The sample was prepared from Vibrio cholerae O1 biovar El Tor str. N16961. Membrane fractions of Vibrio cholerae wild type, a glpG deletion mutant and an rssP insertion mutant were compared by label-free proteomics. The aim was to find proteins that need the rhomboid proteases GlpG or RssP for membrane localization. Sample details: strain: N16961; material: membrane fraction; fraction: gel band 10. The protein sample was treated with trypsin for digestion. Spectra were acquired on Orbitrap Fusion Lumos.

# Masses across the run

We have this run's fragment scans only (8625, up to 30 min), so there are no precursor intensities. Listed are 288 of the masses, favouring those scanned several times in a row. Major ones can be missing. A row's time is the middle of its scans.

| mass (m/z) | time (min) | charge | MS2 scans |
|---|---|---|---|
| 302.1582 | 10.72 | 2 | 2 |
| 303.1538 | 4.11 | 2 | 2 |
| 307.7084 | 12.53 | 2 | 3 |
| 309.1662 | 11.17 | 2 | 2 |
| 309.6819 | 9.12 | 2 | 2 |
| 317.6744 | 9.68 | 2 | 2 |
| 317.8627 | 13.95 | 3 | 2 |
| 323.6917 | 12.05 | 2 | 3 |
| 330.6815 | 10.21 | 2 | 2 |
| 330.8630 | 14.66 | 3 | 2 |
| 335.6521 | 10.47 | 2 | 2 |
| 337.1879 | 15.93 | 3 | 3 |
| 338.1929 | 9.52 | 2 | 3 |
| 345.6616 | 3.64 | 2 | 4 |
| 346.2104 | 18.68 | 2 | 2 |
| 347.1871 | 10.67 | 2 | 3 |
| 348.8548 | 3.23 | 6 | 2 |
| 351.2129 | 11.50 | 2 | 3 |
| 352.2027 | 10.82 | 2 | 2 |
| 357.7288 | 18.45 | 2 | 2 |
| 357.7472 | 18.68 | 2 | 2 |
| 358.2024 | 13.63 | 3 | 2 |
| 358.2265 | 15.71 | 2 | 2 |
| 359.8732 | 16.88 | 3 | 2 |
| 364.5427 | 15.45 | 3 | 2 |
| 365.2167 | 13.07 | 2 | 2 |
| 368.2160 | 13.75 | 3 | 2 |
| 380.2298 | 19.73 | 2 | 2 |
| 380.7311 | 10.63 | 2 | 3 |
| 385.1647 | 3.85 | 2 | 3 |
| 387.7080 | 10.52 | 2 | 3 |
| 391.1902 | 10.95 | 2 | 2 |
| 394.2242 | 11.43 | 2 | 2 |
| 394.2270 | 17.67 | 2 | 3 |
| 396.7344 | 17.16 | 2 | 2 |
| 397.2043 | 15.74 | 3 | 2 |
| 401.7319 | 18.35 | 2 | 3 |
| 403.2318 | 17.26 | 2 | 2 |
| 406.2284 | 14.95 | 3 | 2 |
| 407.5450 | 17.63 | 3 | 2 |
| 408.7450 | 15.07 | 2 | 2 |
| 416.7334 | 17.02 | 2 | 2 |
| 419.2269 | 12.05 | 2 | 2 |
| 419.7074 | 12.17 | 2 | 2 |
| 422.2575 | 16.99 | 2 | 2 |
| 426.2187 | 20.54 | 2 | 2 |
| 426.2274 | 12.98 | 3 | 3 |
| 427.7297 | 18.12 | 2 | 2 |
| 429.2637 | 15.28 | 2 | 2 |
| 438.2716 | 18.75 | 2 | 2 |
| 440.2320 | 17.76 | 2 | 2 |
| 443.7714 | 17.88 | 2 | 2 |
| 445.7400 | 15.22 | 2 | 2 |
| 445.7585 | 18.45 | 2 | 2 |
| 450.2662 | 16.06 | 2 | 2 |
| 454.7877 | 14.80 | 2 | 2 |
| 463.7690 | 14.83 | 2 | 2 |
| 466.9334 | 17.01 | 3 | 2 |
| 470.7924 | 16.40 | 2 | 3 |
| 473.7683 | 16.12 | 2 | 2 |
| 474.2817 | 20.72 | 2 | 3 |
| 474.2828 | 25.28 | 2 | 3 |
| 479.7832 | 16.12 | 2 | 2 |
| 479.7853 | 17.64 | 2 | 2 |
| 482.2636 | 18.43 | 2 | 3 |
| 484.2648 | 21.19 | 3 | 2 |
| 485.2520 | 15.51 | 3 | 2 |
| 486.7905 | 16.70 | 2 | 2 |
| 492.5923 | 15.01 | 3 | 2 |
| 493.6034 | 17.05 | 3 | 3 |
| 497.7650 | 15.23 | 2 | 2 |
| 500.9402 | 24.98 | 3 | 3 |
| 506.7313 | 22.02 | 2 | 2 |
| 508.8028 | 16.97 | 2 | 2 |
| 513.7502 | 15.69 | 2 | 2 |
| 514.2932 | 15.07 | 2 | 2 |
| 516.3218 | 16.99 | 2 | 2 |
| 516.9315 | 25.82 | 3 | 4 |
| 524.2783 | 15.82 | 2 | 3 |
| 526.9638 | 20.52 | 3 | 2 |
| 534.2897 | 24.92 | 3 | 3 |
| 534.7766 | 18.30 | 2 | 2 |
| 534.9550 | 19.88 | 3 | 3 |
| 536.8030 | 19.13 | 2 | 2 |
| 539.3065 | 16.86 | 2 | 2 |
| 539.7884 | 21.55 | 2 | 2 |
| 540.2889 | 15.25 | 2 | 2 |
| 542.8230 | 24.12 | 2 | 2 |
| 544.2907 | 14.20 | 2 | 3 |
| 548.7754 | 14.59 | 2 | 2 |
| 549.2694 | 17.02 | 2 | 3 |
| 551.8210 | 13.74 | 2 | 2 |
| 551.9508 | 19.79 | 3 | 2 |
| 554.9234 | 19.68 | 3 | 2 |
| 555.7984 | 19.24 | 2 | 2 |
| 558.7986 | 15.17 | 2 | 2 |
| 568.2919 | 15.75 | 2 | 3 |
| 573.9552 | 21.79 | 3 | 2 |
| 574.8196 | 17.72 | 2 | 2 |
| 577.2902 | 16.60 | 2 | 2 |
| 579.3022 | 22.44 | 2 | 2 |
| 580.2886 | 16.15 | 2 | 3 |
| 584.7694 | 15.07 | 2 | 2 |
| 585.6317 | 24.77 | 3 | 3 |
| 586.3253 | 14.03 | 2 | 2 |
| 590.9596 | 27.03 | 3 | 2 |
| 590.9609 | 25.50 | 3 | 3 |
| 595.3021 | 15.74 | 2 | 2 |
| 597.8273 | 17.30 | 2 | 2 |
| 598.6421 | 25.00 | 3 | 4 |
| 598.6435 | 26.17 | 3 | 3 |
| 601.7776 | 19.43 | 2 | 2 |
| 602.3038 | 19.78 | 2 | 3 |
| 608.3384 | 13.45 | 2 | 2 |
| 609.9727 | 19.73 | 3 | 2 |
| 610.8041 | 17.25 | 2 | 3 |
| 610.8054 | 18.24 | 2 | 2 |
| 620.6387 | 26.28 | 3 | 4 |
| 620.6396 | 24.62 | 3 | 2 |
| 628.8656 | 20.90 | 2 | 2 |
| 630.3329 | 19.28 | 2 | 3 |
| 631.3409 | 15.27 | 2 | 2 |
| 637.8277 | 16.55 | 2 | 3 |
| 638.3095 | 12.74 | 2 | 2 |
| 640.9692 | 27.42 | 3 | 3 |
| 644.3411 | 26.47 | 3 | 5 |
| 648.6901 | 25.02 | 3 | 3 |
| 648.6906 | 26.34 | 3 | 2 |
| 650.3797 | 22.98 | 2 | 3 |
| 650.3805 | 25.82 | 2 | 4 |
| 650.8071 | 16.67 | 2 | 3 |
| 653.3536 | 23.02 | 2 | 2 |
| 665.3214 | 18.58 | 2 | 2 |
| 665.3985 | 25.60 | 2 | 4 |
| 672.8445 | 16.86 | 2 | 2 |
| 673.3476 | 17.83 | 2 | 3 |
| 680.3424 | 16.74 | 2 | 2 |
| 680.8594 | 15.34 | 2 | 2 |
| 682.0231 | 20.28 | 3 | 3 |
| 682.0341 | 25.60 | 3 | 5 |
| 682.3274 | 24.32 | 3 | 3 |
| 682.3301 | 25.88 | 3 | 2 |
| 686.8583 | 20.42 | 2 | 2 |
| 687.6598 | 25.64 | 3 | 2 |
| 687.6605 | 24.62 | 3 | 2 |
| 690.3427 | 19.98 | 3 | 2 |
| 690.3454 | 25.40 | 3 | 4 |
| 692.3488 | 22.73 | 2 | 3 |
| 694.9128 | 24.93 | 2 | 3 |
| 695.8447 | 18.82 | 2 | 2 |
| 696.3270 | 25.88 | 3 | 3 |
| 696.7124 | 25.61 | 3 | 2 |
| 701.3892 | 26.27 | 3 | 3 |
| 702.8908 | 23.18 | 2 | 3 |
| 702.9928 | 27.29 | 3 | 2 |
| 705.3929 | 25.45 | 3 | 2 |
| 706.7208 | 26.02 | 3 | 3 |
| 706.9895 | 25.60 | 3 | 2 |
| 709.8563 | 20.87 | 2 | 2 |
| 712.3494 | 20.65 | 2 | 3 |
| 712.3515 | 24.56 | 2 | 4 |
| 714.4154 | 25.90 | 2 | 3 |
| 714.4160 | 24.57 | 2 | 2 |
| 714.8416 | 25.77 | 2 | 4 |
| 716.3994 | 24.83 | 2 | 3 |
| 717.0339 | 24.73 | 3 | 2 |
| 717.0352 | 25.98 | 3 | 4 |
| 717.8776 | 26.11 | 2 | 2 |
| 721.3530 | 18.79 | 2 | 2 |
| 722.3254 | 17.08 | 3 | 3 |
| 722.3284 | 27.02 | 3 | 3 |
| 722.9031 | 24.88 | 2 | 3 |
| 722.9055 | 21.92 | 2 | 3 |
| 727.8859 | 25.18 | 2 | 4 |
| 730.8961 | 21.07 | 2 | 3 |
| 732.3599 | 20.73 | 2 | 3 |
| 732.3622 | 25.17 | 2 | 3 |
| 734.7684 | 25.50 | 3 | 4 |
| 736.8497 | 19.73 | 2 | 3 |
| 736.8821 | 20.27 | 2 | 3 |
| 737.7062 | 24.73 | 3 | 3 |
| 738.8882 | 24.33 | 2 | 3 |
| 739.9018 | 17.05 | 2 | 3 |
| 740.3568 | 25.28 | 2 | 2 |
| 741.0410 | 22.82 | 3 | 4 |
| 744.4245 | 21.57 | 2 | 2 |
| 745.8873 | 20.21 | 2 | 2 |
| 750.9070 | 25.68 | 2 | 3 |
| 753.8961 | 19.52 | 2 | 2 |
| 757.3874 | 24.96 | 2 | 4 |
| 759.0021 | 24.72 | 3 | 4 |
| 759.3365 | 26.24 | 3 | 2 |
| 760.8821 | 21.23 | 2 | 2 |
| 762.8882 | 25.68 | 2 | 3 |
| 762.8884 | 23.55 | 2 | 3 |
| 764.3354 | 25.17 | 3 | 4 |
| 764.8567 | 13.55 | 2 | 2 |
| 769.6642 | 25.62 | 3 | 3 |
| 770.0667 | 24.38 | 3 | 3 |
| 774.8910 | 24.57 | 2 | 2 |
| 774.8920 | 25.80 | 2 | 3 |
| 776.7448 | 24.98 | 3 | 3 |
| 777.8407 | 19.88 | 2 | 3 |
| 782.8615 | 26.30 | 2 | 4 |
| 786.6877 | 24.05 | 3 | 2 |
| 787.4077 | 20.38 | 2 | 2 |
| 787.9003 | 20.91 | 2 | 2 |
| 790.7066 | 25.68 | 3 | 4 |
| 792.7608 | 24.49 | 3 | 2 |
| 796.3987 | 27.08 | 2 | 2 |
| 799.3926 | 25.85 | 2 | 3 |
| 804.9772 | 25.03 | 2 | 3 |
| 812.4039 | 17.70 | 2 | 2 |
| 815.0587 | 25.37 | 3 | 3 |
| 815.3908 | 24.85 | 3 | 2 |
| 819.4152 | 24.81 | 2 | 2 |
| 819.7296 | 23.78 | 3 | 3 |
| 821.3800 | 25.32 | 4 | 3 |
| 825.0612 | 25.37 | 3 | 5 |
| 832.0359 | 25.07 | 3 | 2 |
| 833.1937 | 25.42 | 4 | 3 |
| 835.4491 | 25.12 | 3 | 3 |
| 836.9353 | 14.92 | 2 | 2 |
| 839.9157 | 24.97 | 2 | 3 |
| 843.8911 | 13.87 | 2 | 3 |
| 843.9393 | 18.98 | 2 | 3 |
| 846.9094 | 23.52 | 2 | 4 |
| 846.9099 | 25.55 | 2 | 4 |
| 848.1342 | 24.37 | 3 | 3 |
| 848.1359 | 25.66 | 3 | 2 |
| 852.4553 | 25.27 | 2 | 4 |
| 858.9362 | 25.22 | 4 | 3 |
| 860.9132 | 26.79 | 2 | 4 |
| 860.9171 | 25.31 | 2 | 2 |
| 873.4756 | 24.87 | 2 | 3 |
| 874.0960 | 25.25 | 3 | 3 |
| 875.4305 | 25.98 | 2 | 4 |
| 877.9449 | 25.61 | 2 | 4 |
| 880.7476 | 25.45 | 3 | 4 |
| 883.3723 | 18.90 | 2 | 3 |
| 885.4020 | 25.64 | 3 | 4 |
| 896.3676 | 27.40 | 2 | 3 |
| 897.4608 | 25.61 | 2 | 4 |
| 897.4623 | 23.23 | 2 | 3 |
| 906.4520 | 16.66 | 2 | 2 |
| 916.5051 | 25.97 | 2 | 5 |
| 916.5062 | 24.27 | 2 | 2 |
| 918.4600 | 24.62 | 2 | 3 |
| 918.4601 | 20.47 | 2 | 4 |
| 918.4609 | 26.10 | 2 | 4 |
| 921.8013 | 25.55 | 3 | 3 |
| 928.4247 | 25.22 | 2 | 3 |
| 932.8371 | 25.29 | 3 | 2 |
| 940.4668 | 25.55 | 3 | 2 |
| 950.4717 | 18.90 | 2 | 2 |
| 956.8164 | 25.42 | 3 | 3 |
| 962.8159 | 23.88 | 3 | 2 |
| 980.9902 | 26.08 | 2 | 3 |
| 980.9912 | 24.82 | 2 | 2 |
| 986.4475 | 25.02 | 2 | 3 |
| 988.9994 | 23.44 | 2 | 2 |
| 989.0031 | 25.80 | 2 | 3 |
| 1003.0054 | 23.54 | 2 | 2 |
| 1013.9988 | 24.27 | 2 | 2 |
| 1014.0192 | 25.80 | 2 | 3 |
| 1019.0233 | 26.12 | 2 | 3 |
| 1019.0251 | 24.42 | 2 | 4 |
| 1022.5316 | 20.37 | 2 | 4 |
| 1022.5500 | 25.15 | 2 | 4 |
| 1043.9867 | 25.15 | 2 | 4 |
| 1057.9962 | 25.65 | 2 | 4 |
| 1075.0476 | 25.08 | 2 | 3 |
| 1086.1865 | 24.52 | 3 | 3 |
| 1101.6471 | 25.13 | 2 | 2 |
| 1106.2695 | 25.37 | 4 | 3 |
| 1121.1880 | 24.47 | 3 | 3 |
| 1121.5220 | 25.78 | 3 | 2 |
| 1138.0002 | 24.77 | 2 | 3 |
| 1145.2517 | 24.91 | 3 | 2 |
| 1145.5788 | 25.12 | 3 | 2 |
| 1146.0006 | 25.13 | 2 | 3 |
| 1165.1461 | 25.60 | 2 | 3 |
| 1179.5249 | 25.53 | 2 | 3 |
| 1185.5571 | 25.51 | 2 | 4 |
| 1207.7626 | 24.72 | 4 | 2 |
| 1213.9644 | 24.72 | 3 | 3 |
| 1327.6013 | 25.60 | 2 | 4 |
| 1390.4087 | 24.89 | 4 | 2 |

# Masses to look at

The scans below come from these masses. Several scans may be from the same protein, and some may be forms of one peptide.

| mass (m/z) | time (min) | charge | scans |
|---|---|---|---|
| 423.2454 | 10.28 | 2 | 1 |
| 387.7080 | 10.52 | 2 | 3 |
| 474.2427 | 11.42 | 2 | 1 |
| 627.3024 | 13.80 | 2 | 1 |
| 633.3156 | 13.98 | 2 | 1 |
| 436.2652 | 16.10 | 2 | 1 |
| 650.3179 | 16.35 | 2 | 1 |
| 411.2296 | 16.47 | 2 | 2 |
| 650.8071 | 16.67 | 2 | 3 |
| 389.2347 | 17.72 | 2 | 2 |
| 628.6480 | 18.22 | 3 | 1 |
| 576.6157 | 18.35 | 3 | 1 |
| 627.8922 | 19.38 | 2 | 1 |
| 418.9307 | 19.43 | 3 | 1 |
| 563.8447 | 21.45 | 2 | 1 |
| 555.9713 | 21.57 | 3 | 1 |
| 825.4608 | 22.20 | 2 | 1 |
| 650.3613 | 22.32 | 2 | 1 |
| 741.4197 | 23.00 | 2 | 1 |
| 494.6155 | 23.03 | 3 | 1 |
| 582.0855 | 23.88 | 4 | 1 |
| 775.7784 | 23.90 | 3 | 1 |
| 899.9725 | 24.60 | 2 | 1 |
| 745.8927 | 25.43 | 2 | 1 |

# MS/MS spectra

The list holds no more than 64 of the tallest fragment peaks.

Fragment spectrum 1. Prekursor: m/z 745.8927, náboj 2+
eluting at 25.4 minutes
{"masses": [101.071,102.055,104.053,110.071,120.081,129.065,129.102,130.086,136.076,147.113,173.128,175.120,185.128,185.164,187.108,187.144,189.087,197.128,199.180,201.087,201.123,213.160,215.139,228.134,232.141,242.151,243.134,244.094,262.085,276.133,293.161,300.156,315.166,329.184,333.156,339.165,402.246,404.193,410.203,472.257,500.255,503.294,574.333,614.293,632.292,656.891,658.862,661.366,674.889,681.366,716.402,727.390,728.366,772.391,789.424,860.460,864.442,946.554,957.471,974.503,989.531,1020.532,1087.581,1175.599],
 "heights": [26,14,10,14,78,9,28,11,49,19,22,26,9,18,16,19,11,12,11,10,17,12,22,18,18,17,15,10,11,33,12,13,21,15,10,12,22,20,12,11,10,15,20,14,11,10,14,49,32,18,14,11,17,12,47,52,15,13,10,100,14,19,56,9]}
Peak identities: 147.11 y1 +K | 864.44 y8 | 1020.53 y10 +GV | 201.12 b2 +SI | 329.18 b3 +Q | 129.10 y1-H2O | 130.09 y1-NH3 | 173.13 a2 | 101.07 immonium Q | 102.06 immonium E | 120.08 immonium F
Proposed peptide: SIQAAGVAEADFLAK (very likely, 90%)
Source protein: Aldehyde-alcohol dehydrogenase (VC_2033, Q9KQG5)

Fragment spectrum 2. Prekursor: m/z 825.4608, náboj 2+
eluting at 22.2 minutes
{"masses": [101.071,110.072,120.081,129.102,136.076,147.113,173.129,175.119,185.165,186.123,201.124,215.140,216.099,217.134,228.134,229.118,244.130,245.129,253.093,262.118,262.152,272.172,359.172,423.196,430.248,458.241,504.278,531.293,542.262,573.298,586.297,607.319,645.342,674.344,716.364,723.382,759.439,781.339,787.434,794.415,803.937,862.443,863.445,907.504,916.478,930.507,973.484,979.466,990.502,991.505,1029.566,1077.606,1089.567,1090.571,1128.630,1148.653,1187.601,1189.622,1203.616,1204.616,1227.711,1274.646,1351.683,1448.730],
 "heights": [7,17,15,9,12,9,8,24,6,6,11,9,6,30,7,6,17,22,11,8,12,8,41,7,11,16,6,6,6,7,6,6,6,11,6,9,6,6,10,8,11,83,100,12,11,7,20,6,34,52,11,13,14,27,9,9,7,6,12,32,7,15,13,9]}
Peak identities: 147.11 y1 +K | 531.29 y5 | 645.34 y7 +GG | 930.51 y10 +LAT | 1227.71 y13 +ALI | 253.09 b2 +HD | 423.20 b4 +GI | 607.32 b6 +AL | 129.10 y1-H2O | 110.07 immonium H
Proposed peptide: HDGIALILATGGPGMVK (very likely, 90%)
Source protein: Aldehyde-alcohol dehydrogenase (VC_2033, Q9KQG5)
Probably co-isolated: ISPFNVQPFNTVER [z=2] - 175.12 y1 | 201.12 b2 | 504.28 y4 | 862.44 y7 | 990.50 y8 | 1089.57 y9 | 1203.62 y10

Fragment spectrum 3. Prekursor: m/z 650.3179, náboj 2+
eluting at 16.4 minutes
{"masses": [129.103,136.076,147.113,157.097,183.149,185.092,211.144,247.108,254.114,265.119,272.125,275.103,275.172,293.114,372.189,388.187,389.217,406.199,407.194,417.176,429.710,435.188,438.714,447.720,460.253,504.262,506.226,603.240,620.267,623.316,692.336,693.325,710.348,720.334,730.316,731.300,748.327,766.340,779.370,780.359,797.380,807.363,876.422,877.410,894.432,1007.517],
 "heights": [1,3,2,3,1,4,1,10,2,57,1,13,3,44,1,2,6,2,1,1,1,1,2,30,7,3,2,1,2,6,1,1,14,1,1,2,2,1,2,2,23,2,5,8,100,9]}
Peak identities: 147.11 y1 +K | 275.17 y3 +GA | 389.22 y4 +N | 460.25 y5 +A | 623.32 y6 +Y | 710.35 y7 +S | 797.38 y8 +S | 894.43 y9 +P | 447.72 y9^2 | 1007.52 y10 +L | 504.26 y10^2 | 293.11 b2 +EY | 406.20 b3 +L | 129.10 y1-H2O | 372.19 y4-NH3 | 692.34 y7-H2O | 693.33 y7-NH3 | 779.37 y8-H2O | 780.36 y8-NH3 | 876.42 y9-H2O | 877.41 y9-NH3 | 438.71 y9-H2O^2 | 275.10 b2-H2O | 388.19 b3-H2O | 265.12 a2 | 157.10 internal PS-CO | 183.15 internal LP-CO | 185.09 internal PS | 211.14 internal LP | 254.11 internal PSS-H2O | 272.13 internal PSS | 435.19 internal PSSY | 506.23 internal PSSYA | 620.27 internal PSSYAN | 136.08 immonium Y
Proposed peptide: EYLPSSYANGAK (very likely, 90%)
Source protein: Aldehyde-alcohol dehydrogenase (VC_2033, Q9KQG5)

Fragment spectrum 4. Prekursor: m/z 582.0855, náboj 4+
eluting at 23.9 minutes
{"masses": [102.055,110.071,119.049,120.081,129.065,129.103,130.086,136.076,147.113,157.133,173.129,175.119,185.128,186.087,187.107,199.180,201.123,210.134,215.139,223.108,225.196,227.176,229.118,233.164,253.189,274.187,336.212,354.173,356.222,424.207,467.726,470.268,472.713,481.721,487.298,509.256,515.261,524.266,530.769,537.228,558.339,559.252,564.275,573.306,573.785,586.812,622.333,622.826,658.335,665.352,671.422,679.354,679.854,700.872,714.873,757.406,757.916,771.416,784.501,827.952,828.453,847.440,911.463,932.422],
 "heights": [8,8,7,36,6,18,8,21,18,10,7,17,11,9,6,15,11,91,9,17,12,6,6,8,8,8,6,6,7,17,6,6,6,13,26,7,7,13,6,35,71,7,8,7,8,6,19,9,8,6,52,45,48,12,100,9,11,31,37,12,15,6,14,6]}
Peak identities: 175.12 y1 +R | 274.19 y2 +V | 487.30 y4 +NV | 558.34 y5 +A | 671.42 y6 +I | 336.21 y6^2 | 784.50 y7 +L | 586.81 b11^2 | 622.33 b12^2 +A | 679.35 b13^2 +N | 714.87 b14^2 +A | 771.42 b15^2 +L | 827.95 b16^2 +L | 470.27 y4-NH3 | 847.44 b8-H2O | 129.07 internal GA | 157.13 internal LA-CO | 185.13 internal LA | 186.09 internal AN | 199.18 internal LL-CO | 227.18 internal LL | 102.06 immonium E | 110.07 immonium H | 120.08 immonium F | 679.85 b13^2 13C | 828.45 b16^2 13C
Proposed peptide: IGAEFHLPHGLANALLIANVVR (very likely, 90%)
Source protein: Aldehyde-alcohol dehydrogenase (VC_2033, Q9KQG5)

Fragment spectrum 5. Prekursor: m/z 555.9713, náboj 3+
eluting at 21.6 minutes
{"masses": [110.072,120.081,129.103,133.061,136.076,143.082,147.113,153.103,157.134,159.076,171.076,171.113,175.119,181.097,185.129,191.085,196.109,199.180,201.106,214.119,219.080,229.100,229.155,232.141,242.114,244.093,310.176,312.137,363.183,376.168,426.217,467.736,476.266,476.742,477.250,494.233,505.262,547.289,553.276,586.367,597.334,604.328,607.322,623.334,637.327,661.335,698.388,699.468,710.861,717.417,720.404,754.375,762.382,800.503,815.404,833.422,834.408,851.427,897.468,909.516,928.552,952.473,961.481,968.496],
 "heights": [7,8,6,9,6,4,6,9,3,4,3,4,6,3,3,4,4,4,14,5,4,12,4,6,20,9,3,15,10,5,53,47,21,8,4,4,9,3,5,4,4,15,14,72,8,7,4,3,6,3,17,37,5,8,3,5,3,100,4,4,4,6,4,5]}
Against scan 2, the neutral mass is about 15.99 Da heavier. Shared peaks include scan 2's b6 and y1. Moved by the same mass: that scan's y5 to 547.29, y7 to 661.34.
Peak identities: 147.11 y1 +K | 547.29 y5 | 661.34 y7 +GG | 762.38 y8 +T | 833.42 y9 +A | 494.23 b5 | 607.32 b6 +L | 720.40 b7 +I | 710.86 b15^2 | 129.10 y1-H2O | 229.16 y2-NH3 | 597.33 y7-CH4SO | 698.39 y8-CH4SO | 815.40 y9-H2O | 110.07 immonium H
Proposed peptide: HDGIALILATGGPGM(ox)VK (very likely, 90%)
Source protein: Aldehyde-alcohol dehydrogenase (VC_2033, Q9KQG5)
Probably co-isolated: ASTPMFLMGR [z=2] - 159.08 b2 | 175.12 y1 | 232.14 y2 | 363.18 y3 | 476.27 y4 | 623.33 y5 | 754.38 y6 | 851.43 y7 | 952.47 y8

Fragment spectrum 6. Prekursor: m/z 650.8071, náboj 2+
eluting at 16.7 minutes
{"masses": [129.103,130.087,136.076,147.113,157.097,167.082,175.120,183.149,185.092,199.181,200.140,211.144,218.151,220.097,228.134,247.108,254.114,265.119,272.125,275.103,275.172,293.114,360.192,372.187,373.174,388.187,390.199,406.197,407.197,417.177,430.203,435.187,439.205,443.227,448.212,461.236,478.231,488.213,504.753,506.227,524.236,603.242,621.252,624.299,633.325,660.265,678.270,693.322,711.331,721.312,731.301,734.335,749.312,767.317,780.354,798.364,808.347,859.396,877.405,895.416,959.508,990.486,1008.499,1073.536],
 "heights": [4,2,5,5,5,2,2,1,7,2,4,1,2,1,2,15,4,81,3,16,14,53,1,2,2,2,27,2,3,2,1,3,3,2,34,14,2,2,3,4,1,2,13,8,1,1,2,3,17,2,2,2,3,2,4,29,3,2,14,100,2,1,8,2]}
Compared with scan 3, the neutral mass is about 0.98 Da heavier. Shared peaks include scan 3's b2, b3, y1 and y3. Shifted by that mass: that scan's y4 to 390.20, y5 to 461.24, y6 to 624.30, y7 to 711.33, y8 to 798.36.
Peak identities: 147.11 y1 +K | 218.15 y2 +A | 275.17 y3 +G | 390.20 y4 +N(deam) | 461.24 y5 +A | 624.30 y6 +Y | 711.33 y7 +S | 798.36 y8 +S | 895.42 y9 +P | 448.21 y9^2 | 1008.50 y10 +L | 504.75 y10^2 | 293.11 b2 +EY | 406.20 b3 +L | 129.10 y1-H2O | 130.09 y1-NH3 | 200.14 y2-H2O | 372.19 y4-H2O | 373.17 y4-NH3 | 693.32 y7-H2O | 780.35 y8-H2O | 877.41 y9-H2O | 439.21 y9-H2O^2 | 990.49 y10-H2O | 275.10 b2-H2O | 388.19 b3-H2O | 265.12 a2 | 157.10 internal PS-CO | 167.08 internal PS-H2O | 183.15 internal LP-CO | 185.09 internal PS | 211.14 internal LP | 254.11 internal PSS-H2O | 272.13 internal PSS | 435.19 internal PSSY | 506.23 internal PSSYA | 621.25 internal PSSYAN(deam) | 136.08 immonium Y
Proposed peptide: EYLPSSYAN(deam)GAK (near certain, 99%)
Source protein: Aldehyde-alcohol dehydrogenase (VC_2033, Q9KQG5)

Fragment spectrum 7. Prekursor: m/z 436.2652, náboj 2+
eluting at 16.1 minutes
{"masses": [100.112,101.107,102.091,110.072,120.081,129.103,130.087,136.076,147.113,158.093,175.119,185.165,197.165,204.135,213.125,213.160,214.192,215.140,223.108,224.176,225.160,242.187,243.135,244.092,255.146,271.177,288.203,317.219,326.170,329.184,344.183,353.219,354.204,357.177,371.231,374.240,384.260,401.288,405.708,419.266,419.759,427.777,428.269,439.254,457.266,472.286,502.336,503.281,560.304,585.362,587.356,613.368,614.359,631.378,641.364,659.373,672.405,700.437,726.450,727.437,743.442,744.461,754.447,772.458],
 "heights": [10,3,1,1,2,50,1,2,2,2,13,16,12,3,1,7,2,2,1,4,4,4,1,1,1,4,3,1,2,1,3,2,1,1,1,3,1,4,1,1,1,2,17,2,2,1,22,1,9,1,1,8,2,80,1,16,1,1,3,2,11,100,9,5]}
Peak identities: 147.11 y1 +K | 204.14 y2 +G | 317.22 y3 +L | 374.24 y4 +G | 503.28 y5 +E | 560.30 y6 +G | 659.37 y7 +V | 772.46 y8 +L | 213.16 b2 +VL | 129.10 y1-H2O | 130.09 y1-NH3 | 641.36 y7-H2O | 754.45 y8-H2O | 185.17 a2 | 101.11 immonium K
Proposed peptide: VLVGEGLGK (near certain, 99%)
Source protein: Aldehyde-alcohol dehydrogenase (VC_2033, Q9KQG5)

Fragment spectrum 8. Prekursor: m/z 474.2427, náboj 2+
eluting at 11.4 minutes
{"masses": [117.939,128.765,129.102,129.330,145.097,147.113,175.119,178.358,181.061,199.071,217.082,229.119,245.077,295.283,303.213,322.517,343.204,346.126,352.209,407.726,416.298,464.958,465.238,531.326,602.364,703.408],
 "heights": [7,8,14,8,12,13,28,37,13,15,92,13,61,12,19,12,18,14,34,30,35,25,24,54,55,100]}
Peak identities: 175.12 y1 +R | 303.21 y2 +K | 416.30 y3 +I | 531.33 y4 +D | 602.36 y5 +A | 703.41 y6 +T | 352.21 y6^2 | 245.08 b2 +DE | 346.13 b3 +T | 343.20 y6-H2O^2 | 407.73 y7-H2O^2 | 217.08 a2 | 465.24 p-H2O^2 | 229.12 internal DI
Proposed peptide: DETADIKR (near certain, 99%)
Source protein: Aldehyde-alcohol dehydrogenase (VC_2033, Q9KQG5)

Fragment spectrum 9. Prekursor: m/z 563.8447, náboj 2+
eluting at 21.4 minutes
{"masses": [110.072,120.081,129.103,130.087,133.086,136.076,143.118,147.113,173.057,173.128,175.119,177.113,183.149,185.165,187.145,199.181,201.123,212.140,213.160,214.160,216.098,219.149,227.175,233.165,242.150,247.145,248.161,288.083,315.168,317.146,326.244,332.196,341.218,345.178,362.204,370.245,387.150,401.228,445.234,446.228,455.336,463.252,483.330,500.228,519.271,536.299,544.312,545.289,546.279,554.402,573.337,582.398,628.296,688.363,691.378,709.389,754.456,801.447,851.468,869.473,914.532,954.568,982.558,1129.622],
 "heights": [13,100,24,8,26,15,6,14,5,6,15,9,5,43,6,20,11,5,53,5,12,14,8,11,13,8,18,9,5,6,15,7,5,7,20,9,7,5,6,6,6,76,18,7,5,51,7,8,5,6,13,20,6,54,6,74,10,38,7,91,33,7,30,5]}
Peak identities: 147.11 y1 +K | 332.20 y3 +NA | 573.34 y6 +GAL | 688.36 y7 +D | 801.45 y8 +I | 401.23 y8^2 | 914.53 y9 +L | 213.16 b2 +VL | 326.24 b3 +L | 129.10 y1-H2O | 130.09 y1-NH3 | 201.12 y2-NH3 | 315.17 y3-NH3 | 185.17 a2 | 242.15 internal GAL
Proposed peptide: VLLIDGALNAK (near certain, 99%)
Source protein: Aldehyde-alcohol dehydrogenase (VC_2033, Q9KQG5)
Probably co-isolated: KIQIVGDDLFVTNTK [z=3] - 248.16 y2 | 362.20 y3 | 370.25 b3 | 463.25 y4 | 483.33 b4 | 582.40 b5 | 709.39 y6 | 869.47 b8 | 982.56 b9 | 1129.62 b10

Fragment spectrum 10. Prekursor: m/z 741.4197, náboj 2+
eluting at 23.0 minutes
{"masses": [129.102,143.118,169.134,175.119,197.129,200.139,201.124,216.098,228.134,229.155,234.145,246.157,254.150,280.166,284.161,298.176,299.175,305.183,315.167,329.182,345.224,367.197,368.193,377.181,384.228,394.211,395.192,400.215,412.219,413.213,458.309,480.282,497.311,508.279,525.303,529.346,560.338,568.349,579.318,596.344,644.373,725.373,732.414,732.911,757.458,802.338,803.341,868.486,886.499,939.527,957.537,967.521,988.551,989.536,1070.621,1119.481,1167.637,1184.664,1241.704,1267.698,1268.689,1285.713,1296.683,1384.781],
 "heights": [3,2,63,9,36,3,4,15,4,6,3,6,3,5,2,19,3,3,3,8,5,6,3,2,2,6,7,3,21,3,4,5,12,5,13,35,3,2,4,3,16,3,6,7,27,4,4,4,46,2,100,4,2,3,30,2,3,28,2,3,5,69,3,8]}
Peak identities: 175.12 y1 +R | 246.16 y2 +A | 345.22 y3 +V | 458.31 y4 +L | 529.35 y5 +A | 644.37 y6 +D | 757.46 y7 +L | 886.50 y8 +E | 957.54 y9 +A | 1070.62 y10 +L | 1184.66 y11 +N | 1285.71 y12 +T | 1384.78 y13 +V | 197.13 b2 +PV | 298.18 b3 +T | 412.22 b4 +N | 525.30 b5 +L | 596.34 b6 +A | 868.49 y8-H2O | 939.53 y9-H2O | 1167.64 y11-NH3 | 1267.70 y12-H2O | 1268.69 y12-NH3 | 280.17 b3-H2O | 394.21 b4-H2O | 395.19 b4-NH3 | 508.28 b5-NH3 | 579.32 b6-NH3 | 169.13 a2 | 497.31 a5 | 568.35 a6 | 732.41 p-H2O^2 | 732.91 p-NH3^2 | 200.14 internal NL-CO | 201.12 internal VT | 216.10 internal TN | 228.13 internal NL | 315.17 internal VTN | 329.18 internal TNL
Proposed peptide: PVTNLAELDALVAR (near certain, 99%)
Source protein: Aldehyde-alcohol dehydrogenase (VC_2033, Q9KQG5)

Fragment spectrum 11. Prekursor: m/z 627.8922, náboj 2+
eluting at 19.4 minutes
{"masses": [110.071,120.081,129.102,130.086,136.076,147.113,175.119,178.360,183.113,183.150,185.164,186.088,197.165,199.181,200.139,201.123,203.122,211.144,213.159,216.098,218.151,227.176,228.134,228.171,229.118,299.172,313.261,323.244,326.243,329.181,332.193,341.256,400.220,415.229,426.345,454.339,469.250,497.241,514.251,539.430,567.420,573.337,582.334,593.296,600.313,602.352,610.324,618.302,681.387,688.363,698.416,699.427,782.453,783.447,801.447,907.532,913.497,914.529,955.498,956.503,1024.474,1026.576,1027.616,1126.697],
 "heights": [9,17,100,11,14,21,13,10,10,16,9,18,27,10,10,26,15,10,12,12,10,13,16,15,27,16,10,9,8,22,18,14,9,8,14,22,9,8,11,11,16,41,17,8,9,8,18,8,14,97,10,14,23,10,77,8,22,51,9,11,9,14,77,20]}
Compared with scan 9, this peptide measures about 128.10 Da heavier. Recurring here: that scan's y1, y3, y6, y7, y8 and y9. Moved by the same mass: scan 9's b2 to 341.26 (b3 here), b3 to 454.34 (b4 here).
Peak identities: 147.11 y1 +K | 218.15 y2 +A | 332.19 y3 +N | 573.34 y6 +GAL | 688.36 y7 +D | 801.45 y8 +I | 914.53 y9 +L | 1027.62 y10 +L | 228.17 b2 +KV | 341.26 b3 +L | 454.34 b4 +L | 567.42 b5 +I | 129.10 y1-H2O | 130.09 y1-NH3 | 200.14 y2-H2O | 201.12 y2-NH3 | 211.14 b2-NH3 | 323.24 b3-H2O | 313.26 a3 | 426.35 a4 | 539.43 a5 | 185.16 internal VL-CO | 186.09 internal NA | 199.18 internal LL-CO | 213.16 internal VL | 227.18 internal LL | 228.13 internal LN | 229.12 internal ID | 299.17 internal ALN | 326.24 internal VLL
Proposed peptide: KVLLIDGALNAK (near certain, 99%)
Source protein: Aldehyde-alcohol dehydrogenase (VC_2033, Q9KQG5)

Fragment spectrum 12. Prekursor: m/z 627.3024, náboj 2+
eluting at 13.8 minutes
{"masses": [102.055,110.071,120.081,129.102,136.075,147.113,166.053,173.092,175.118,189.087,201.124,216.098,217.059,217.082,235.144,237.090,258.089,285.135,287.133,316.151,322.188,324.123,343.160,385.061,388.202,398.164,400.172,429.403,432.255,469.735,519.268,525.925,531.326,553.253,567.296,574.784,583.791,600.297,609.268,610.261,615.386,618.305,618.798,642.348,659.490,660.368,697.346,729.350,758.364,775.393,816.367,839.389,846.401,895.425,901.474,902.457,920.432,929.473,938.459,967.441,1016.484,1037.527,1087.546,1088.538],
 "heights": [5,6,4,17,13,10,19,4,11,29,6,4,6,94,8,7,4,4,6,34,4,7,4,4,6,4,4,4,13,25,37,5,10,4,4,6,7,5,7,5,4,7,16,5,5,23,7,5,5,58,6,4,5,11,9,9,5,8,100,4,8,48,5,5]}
Peak identities: 175.12 y1 +R | 432.26 y3 +KE | 531.33 y4 +V | 660.37 y5 +E | 775.39 y6 +D | 388.20 y6^2 | 938.46 y7 +Y | 469.74 y7^2 | 1037.53 y8 +V | 519.27 y8^2 | 583.79 y9^2 +E | 217.08 b2 +SE | 316.15 b3 +V | 287.13 y2-NH3 | 758.36 y6-NH3 | 574.78 y9-H2O^2 | 189.09 a2 | 618.31 p-H2O^2 | 618.80 p-NH3^2 | 102.06 immonium E | 136.08 immonium Y
Proposed peptide: SEVYDEVKER (near certain, 99%)
Source protein: Aldehyde-alcohol dehydrogenase (VC_2033, Q9KQG5)

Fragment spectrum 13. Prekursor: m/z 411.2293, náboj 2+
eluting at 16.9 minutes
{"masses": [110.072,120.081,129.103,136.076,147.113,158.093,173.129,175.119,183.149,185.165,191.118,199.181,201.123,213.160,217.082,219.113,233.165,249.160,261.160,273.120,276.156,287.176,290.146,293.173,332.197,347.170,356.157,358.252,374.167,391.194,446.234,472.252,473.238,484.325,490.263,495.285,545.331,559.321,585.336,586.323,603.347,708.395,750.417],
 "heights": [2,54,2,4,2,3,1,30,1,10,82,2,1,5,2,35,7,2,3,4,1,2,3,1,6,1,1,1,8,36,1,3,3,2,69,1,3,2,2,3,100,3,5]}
Peak identities: 175.12 y1 +R | 290.15 y2 +D | 391.19 y3 +T | 490.26 y4 +V | 603.35 y5 +L | 750.42 y6 +F | 219.11 b2 +AF | 332.20 b3 +L | 158.09 y1-NH3 | 273.12 y2-NH3 | 374.17 y3-NH3 | 472.25 y4-H2O | 473.24 y4-NH3 | 585.34 y5-H2O | 586.32 y5-NH3 | 293.17 y5-H2O^2 | 191.12 a2 | 173.13 internal VT-CO | 185.17 internal LV-CO | 201.12 internal VT | 213.16 internal LV | 217.08 internal TD | 233.17 internal FL-CO | 261.16 internal FL | 120.08 immonium F
Proposed peptide: AFLVTDR (near certain, 99%)
Source protein: Aldehyde-alcohol dehydrogenase (VC_2033, Q9KQG5)

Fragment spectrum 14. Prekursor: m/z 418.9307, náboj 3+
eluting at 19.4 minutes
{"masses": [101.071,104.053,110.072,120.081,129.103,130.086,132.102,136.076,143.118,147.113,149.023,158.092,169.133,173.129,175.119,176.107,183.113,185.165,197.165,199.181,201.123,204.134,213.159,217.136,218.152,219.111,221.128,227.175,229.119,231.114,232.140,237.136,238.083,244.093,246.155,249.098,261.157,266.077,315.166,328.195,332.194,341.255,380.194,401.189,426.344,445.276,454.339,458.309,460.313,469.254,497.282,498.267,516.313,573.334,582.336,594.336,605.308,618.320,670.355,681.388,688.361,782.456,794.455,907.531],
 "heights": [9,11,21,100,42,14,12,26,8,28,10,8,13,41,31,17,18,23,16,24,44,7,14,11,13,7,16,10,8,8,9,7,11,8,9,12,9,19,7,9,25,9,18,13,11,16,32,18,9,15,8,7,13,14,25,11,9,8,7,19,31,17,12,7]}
The same neutral mass as scan 11, at another charge and at about the same time. Recurring here: that scan's b3, b4, y1, y2, y3, y6 and y7.
Peak identities: 147.11 y1 +K | 218.15 y2 +A | 332.19 y3 +N | 445.28 y4 +L | 516.31 y5 +A | 573.33 y6 +G | 688.36 y7 +D | 341.26 b3 +KVL | 454.34 b4 +L | 129.10 y1-H2O | 130.09 y1-NH3 | 201.12 y2-NH3 | 315.17 y3-NH3 | 670.36 y7-H2O | 426.34 a4 | 244.09 internal DGA
Proposed peptide: KVLLIDGALNAK (near certain, 99%)
Source protein: Aldehyde-alcohol dehydrogenase (VC_2033, Q9KQG5)

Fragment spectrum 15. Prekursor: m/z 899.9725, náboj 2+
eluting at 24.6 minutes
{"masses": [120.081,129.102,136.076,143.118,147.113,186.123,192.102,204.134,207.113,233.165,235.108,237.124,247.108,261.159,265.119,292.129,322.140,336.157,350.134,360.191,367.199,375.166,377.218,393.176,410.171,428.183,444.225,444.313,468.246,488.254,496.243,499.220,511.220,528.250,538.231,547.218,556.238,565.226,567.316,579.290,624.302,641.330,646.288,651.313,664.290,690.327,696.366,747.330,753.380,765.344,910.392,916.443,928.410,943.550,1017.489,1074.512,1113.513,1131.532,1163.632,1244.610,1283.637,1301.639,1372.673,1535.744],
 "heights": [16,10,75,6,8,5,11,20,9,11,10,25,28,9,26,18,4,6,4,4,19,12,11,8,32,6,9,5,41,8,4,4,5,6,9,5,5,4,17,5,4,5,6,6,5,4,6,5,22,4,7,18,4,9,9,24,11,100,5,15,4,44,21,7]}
Peak identities: 147.11 y1 +K | 444.31 y4 +ALL | 943.55 y9 | 1163.63 y11 +GY | 696.37 y13^2 +NN | 261.16 b2 +FL | 129.10 y1-H2O | 233.17 a2 | 120.08 immonium F | 136.08 immonium Y
Proposed peptide: FLFNNGYADDVVALLK (very likely, 90%)
Source protein: Aldehyde-alcohol dehydrogenase (VC_2033, Q9KQG5)
Probably co-isolated: YTYAGIGGTYGEVTYGK [z=2] - 204.13 y2 | 265.12 b2 | 367.20 y3 | 428.18 b3 | 468.25 y4 | 499.22 b4 | 556.24 b5 | 567.32 y5 | 753.38 y7 | 916.44 y8 | 1017.49 y9 | 1074.51 y10 | 1131.53 y11 | 1244.61 y12 | 1301.64 y13 | 1372.67 y14 | 1535.74 y15

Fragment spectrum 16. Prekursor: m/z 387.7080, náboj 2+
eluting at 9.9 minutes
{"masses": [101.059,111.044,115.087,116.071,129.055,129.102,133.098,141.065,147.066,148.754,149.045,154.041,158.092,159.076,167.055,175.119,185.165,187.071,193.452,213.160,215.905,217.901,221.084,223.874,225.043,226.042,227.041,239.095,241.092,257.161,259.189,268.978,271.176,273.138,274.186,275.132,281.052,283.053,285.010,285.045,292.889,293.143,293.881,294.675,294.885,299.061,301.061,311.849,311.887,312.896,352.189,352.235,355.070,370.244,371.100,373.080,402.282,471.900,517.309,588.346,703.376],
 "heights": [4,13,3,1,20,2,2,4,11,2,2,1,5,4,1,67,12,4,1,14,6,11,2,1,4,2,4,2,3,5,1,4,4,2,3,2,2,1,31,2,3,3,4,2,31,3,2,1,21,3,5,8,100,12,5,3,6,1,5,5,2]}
Peak identities: 175.12 y1 +R | 274.19 y2 +V | 402.28 y3 +K | 517.31 y4 +D | 588.35 y5 +A | 294.68 y5^2 | 703.38 y6 +D | 352.19 y6^2 | 187.07 b2 +AD | 158.09 y1-NH3 | 257.16 y2-NH3 | 159.08 a2
Proposed peptide: ADADKVR (near certain, 99%)
Source protein: Aldehyde-alcohol dehydrogenase (VC_2033, Q9KQG5)

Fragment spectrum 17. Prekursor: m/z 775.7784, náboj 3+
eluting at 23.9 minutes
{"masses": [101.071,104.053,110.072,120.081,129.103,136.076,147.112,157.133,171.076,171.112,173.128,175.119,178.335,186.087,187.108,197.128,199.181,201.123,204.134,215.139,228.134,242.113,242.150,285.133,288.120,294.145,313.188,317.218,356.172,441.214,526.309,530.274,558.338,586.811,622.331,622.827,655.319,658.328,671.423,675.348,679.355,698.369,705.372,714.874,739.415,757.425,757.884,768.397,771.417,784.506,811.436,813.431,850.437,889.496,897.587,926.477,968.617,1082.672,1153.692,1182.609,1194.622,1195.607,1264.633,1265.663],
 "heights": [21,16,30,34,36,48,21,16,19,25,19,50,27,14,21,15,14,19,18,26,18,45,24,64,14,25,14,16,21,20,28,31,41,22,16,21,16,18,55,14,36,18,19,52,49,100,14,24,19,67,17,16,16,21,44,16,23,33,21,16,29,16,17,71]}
The same neutral mass as scan 4, at another charge and at about the same time. The peaks in common include that scan's b12^2, b13^2, b14^2, b15^2, y1, y5, y6 and y7.
Peak identities: 175.12 y1 +R | 558.34 y5 | 671.42 y6 +I | 784.51 y7 +L | 897.59 y8 +L | 968.62 y9 +A | 1082.67 y10 +N | 1153.69 y11 +A | 171.11 b2 +IG | 242.15 b3 +A | 655.32 b6 +EFH | 768.40 b7 +L | 530.27 b10^2 +PHG | 586.81 b11^2 +L | 622.33 b12^2 +A | 679.36 b13^2 +N | 714.87 b14^2 +A | 771.42 b15^2 +L | 313.19 internal NVV | 110.07 immonium H | 120.08 immonium F
Proposed peptide: IGAEFHLPHGLANALLIANVVR (near certain, 99%)
Source protein: Aldehyde-alcohol dehydrogenase (VC_2033, Q9KQG5)

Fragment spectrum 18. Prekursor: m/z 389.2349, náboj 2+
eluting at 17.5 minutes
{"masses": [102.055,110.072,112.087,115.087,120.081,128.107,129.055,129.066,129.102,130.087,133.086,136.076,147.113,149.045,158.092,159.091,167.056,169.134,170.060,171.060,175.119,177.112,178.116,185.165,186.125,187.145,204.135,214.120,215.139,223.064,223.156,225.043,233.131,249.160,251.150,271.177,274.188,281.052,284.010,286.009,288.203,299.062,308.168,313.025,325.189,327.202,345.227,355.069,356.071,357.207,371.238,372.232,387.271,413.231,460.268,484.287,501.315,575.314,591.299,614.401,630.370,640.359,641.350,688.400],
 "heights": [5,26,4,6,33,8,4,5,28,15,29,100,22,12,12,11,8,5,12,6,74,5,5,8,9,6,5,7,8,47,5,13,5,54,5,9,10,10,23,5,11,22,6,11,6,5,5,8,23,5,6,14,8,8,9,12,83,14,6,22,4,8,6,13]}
Peak identities: -
Proposed peptide: unidentified

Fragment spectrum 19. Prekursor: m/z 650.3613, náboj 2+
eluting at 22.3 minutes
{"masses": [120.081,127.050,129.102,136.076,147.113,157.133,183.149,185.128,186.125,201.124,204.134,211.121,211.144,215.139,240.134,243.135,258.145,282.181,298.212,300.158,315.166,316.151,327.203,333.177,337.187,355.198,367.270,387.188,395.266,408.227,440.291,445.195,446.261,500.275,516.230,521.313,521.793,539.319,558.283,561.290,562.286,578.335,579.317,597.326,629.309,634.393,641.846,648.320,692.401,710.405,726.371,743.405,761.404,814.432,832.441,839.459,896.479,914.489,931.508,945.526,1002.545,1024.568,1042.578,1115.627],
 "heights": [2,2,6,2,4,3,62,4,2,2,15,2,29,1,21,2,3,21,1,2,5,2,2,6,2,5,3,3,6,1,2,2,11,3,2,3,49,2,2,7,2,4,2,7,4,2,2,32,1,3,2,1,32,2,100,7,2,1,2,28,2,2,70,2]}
Peak identities: 147.11 y1 +K | 204.13 y2 +G | 333.18 y3 +E | 446.26 y4 +L | 561.29 y5 +D | 648.32 y6 +S | 761.40 y7 +L | 832.44 y8 +A | 945.53 y9 +I | 1042.58 y10 +P | 521.79 y10^2 | 578.34 y11^2 +L | 258.15 b3 +GSL | 355.20 b4 +P | 539.32 b6 +IA | 129.10 y1-H2O | 186.13 y2-H2O | 315.17 y3-H2O | 316.15 y3-NH3 | 814.43 y8-H2O | 1024.57 y10-H2O | 127.05 b2-H2O | 240.13 b3-H2O | 337.19 b4-H2O | 521.31 b6-H2O | 634.39 b7-H2O | 327.20 a4 | 641.85 p-NH3^2 | 183.15 internal LP-CO | 201.12 internal SL | 211.14 internal LP | 215.14 internal LE-CO | 243.14 internal LE | 282.18 internal PIA | 300.16 internal LEG | 387.19 internal ALSD | 395.27 internal LPIA | 445.20 internal SDLE | 597.33 internal PIALSD
Proposed peptide: GSLPIALSDLEGK (near certain, 99%)
Source protein: Aldehyde-alcohol dehydrogenase (VC_2033, Q9KQG5)
Probably co-isolated: AILADLGIAESVK [z=2] - 185.13 b2 | 298.21 b3 | 931.51 y9 | 1002.55 y10 | 1115.63 y11

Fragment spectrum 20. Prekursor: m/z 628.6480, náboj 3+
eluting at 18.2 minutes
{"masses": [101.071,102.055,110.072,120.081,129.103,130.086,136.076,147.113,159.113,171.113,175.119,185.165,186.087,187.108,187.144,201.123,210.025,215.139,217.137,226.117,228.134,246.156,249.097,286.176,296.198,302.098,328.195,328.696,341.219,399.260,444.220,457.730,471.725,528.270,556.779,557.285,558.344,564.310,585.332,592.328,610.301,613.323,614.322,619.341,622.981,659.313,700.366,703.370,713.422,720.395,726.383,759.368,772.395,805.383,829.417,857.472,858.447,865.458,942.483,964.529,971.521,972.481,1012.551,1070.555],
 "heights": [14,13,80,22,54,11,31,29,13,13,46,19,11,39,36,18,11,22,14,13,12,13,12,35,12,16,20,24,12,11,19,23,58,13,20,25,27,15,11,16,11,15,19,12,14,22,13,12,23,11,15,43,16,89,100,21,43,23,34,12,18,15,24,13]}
Peak identities: 175.12 y1 +R | 444.22 y4 +PGD | 659.31 y6 +SQ | 772.40 y7 +L | 829.42 y8 +G | 805.38 b7 | 471.73 b8^2 +H | 528.27 b9^2 +L | 556.78 b10^2 +G | 613.32 b11^2 +L | 622.98 p-NH3^3 | 101.07 immonium Q | 102.06 immonium E | 110.07 immonium H | 136.08 immonium Y | 557.29 b10^2 13C
Proposed peptide: RYAEVADHLGLSQPGDR (very likely, 90%)
Source protein: Aldehyde-alcohol dehydrogenase (VC_2033, Q9KQG5)

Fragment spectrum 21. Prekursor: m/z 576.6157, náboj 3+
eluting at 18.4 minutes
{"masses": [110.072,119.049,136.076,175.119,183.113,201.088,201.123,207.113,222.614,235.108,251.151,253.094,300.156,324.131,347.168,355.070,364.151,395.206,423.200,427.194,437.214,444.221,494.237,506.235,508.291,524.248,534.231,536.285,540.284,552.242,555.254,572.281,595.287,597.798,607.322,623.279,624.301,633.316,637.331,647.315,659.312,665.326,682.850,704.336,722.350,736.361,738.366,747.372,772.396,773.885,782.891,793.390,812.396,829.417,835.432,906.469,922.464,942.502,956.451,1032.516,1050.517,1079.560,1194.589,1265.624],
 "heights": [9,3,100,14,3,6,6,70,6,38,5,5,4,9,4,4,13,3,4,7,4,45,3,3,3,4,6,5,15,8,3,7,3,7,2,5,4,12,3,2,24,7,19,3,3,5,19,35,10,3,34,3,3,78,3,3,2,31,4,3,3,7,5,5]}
Against scan 20, the neutral mass is about 156.10 Da lighter. Recurring here: scan 20's y1, y4, y6, y7 and y8.
Peak identities: 175.12 y1 +R | 347.17 y3 +GD | 444.22 y4 +P | 222.61 y4^2 | 572.28 y5 +Q | 659.31 y6 +S | 772.40 y7 +L | 829.42 y8 +G | 942.50 y9 +L | 1079.56 y10 +H | 540.28 y10^2 | 1194.59 y11 +D | 597.80 y11^2 | 1265.62 y12 +A | 633.32 y12^2 | 682.85 y13^2 +V | 747.37 y14^2 +E | 782.89 y15^2 +A | 235.11 b2 +YA | 364.15 b3 +E | 956.45 b9 | 427.19 y4-NH3 | 555.25 y5-NH3 | 812.40 y8-NH3 | 738.37 y14-H2O^2 | 773.89 y15-H2O^2 | 207.11 a2 | 183.11 internal LS-H2O | 201.09 internal AE | 201.12 internal LS | 251.15 internal HL | 253.09 internal DH | 300.16 internal AEV | 324.13 internal ADH | 423.20 internal VADH | 437.21 internal ADHL | 110.07 immonium H | 136.08 immonium Y
Proposed peptide: YAEVADHLGLSQPGDR (near certain, 99%)
Source protein: Aldehyde-alcohol dehydrogenase (VC_2033, Q9KQG5)

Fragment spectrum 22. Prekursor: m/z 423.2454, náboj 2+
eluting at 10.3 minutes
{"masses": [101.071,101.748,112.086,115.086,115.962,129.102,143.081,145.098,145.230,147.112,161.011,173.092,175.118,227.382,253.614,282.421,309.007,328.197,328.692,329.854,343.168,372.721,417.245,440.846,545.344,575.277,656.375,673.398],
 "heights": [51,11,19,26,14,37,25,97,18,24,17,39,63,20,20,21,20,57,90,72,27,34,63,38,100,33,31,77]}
Peak identities: 175.12 y1 +R | 417.25 y3 +IE | 545.34 y4 +K | 673.40 y5 +Q | 372.72 y6^2 +A | 173.09 b2 +TA | 656.38 y5-NH3 | 328.20 y5-H2O^2 | 328.69 y5-NH3^2 | 145.10 a2 | 101.07 immonium Q | 112.09 immonium R-NH3
Proposed peptide: TAQKIER (near certain, 99%)
Source protein: Aldehyde-alcohol dehydrogenase (VC_2033, Q9KQG5)

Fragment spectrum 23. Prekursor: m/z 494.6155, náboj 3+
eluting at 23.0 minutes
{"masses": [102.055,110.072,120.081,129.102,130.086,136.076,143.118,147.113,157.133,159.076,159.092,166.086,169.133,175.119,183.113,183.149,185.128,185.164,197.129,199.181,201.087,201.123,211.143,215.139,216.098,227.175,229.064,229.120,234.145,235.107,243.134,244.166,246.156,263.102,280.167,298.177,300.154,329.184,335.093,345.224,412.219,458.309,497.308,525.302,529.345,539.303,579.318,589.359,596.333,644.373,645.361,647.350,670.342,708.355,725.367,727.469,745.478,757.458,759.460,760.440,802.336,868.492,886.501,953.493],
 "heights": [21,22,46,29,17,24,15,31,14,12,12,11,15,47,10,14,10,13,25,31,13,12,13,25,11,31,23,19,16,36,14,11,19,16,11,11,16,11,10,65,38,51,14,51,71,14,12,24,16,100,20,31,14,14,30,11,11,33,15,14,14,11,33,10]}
Same neutral mass as scan 10, in a different charge state and at about the same time. Recurring here: that scan's y1, y2, y3, y4, y5, y6, y7 and y8.
Peak identities: 175.12 y1 +R | 246.16 y2 +A | 345.22 y3 +V | 458.31 y4 +L | 529.35 y5 +A | 644.37 y6 +D | 757.46 y7 +L | 886.50 y8 +E | 197.13 b2 +PV | 298.18 b3 +T | 412.22 b4 +N | 525.30 b5 +L | 953.49 b9 | 868.49 y8-H2O | 280.17 b3-H2O | 579.32 b6-NH3 | 708.36 b7-NH3 | 169.13 a2 | 497.31 a5 | 157.13 internal LA-CO | 183.11 internal VT-H2O | 185.13 internal LA | 201.09 internal AE | 201.12 internal VT | 215.14 internal EL-CO | 216.10 internal TN | 229.12 internal LD | 243.13 internal EL | 300.15 internal LDA | 329.18 internal TNL | 102.06 immonium E
Proposed peptide: PVTNLAELDALVAR (near certain, 99%)
Source protein: Aldehyde-alcohol dehydrogenase (VC_2033, Q9KQG5)

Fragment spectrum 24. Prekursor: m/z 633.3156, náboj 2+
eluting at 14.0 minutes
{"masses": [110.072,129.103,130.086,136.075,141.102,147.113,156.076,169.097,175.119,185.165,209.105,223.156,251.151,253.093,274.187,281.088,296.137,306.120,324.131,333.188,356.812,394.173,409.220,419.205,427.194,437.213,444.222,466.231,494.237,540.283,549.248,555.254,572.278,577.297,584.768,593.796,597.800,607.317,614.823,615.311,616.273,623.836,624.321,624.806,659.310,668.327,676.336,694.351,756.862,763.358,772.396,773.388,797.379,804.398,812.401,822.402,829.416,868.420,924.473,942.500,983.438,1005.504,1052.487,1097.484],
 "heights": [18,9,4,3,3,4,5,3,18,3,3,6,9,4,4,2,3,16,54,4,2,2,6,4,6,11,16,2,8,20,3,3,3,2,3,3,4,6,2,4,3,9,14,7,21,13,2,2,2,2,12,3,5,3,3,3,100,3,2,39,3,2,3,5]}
Compared with scan 21, the neutral mass is about 462.21 Da lighter. Recurring here: that scan's y4, y5, y6, y7, y8, y9, y10^2 and y11^2. Shifted by that mass: that scan's b9 to 494.24 (b5 here).
Peak identities: 175.12 y1 +R | 444.22 y4 +PGD | 572.28 y5 +Q | 659.31 y6 +S | 772.40 y7 +L | 829.42 y8 +G | 942.50 y9 +L | 540.28 y10^2 +H | 597.80 y11^2 +D | 324.13 b3 +ADH | 437.21 b4 +L | 494.24 b5 +G | 607.32 b6 +L | 694.35 b7 +S | 427.19 y4-NH3 | 555.25 y5-NH3 | 306.12 b3-H2O | 419.21 b4-H2O | 676.34 b7-H2O | 804.40 b8-H2O | 296.14 a3 | 409.22 a4 | 624.81 p-NH3^2 | 223.16 internal HL-CO | 251.15 internal HL | 253.09 internal DH | 110.07 immonium H
Proposed peptide: ADHLGLSQPGDR (near certain, 99%)
Source protein: Aldehyde-alcohol dehydrogenase (VC_2033, Q9KQG5)

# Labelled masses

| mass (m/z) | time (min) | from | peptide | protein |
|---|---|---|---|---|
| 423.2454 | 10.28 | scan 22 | TAQKIER | Aldehyde-alcohol dehydrogenase (Q9KQG5) |
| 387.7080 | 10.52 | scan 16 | ADADKVR | Aldehyde-alcohol dehydrogenase (Q9KQG5) |
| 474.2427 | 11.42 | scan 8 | DETADIKR | Aldehyde-alcohol dehydrogenase (Q9KQG5) |
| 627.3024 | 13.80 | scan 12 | SEVYDEVKER | Aldehyde-alcohol dehydrogenase (Q9KQG5) |
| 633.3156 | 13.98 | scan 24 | ADHLGLSQPGDR | Aldehyde-alcohol dehydrogenase (Q9KQG5) |
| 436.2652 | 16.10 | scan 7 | VLVGEGLGK | Aldehyde-alcohol dehydrogenase (Q9KQG5) |
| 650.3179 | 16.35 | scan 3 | EYLPSSYANGAK | Aldehyde-alcohol dehydrogenase (Q9KQG5) |
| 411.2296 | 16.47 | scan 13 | AFLVTDR | Aldehyde-alcohol dehydrogenase (Q9KQG5) |
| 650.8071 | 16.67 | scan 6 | EYLPSSYAN(deam)GAK | Aldehyde-alcohol dehydrogenase (Q9KQG5) |
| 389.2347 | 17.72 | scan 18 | unlabelled | - |
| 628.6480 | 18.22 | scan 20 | RYAEVADHLGLSQPGDR | Aldehyde-alcohol dehydrogenase (Q9KQG5) |
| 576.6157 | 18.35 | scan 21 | YAEVADHLGLSQPGDR | Aldehyde-alcohol dehydrogenase (Q9KQG5) |
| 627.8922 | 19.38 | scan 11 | KVLLIDGALNAK | Aldehyde-alcohol dehydrogenase (Q9KQG5) |
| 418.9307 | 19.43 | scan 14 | KVLLIDGALNAK | Aldehyde-alcohol dehydrogenase (Q9KQG5) |
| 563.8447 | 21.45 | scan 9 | VLLIDGALNAK | Aldehyde-alcohol dehydrogenase (Q9KQG5) |
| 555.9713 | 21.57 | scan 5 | HDGIALILATGGPGM(ox)VK | Aldehyde-alcohol dehydrogenase (Q9KQG5) |
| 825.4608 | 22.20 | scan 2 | HDGIALILATGGPGMVK | Aldehyde-alcohol dehydrogenase (Q9KQG5) |
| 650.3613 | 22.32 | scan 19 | GSLPIALSDLEGK | Aldehyde-alcohol dehydrogenase (Q9KQG5) |
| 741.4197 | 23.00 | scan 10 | PVTNLAELDALVAR | Aldehyde-alcohol dehydrogenase (Q9KQG5) |
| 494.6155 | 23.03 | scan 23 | PVTNLAELDALVAR | Aldehyde-alcohol dehydrogenase (Q9KQG5) |
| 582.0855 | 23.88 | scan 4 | IGAEFHLPHGLANALLIANVVR | Aldehyde-alcohol dehydrogenase (Q9KQG5) |
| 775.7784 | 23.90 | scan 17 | IGAEFHLPHGLANALLIANVVR | Aldehyde-alcohol dehydrogenase (Q9KQG5) |
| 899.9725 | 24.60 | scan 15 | FLFNNGYADDVVALLK | Aldehyde-alcohol dehydrogenase (Q9KQG5) |
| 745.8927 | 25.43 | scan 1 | SIQAAGVAEADFLAK | Aldehyde-alcohol dehydrogenase (Q9KQG5) |

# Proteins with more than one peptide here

- Scans 1, 2, 3, 4, 5, 6, 7, 8, 9, 10, 11, 12, 13, 14, 15, 16, 17, 19, 20, 21, 22, 23 and 24: 18 peptides of Aldehyde-alcohol dehydrogenase (VC_2033, Q9KQG5). These scans cover residues 2-15, 184-200, 222-229, 256-265, 277-295, 318-326, 466-478, 481-503, 683-694, 728-749, 773-796 and 813-827 of its 894 residues.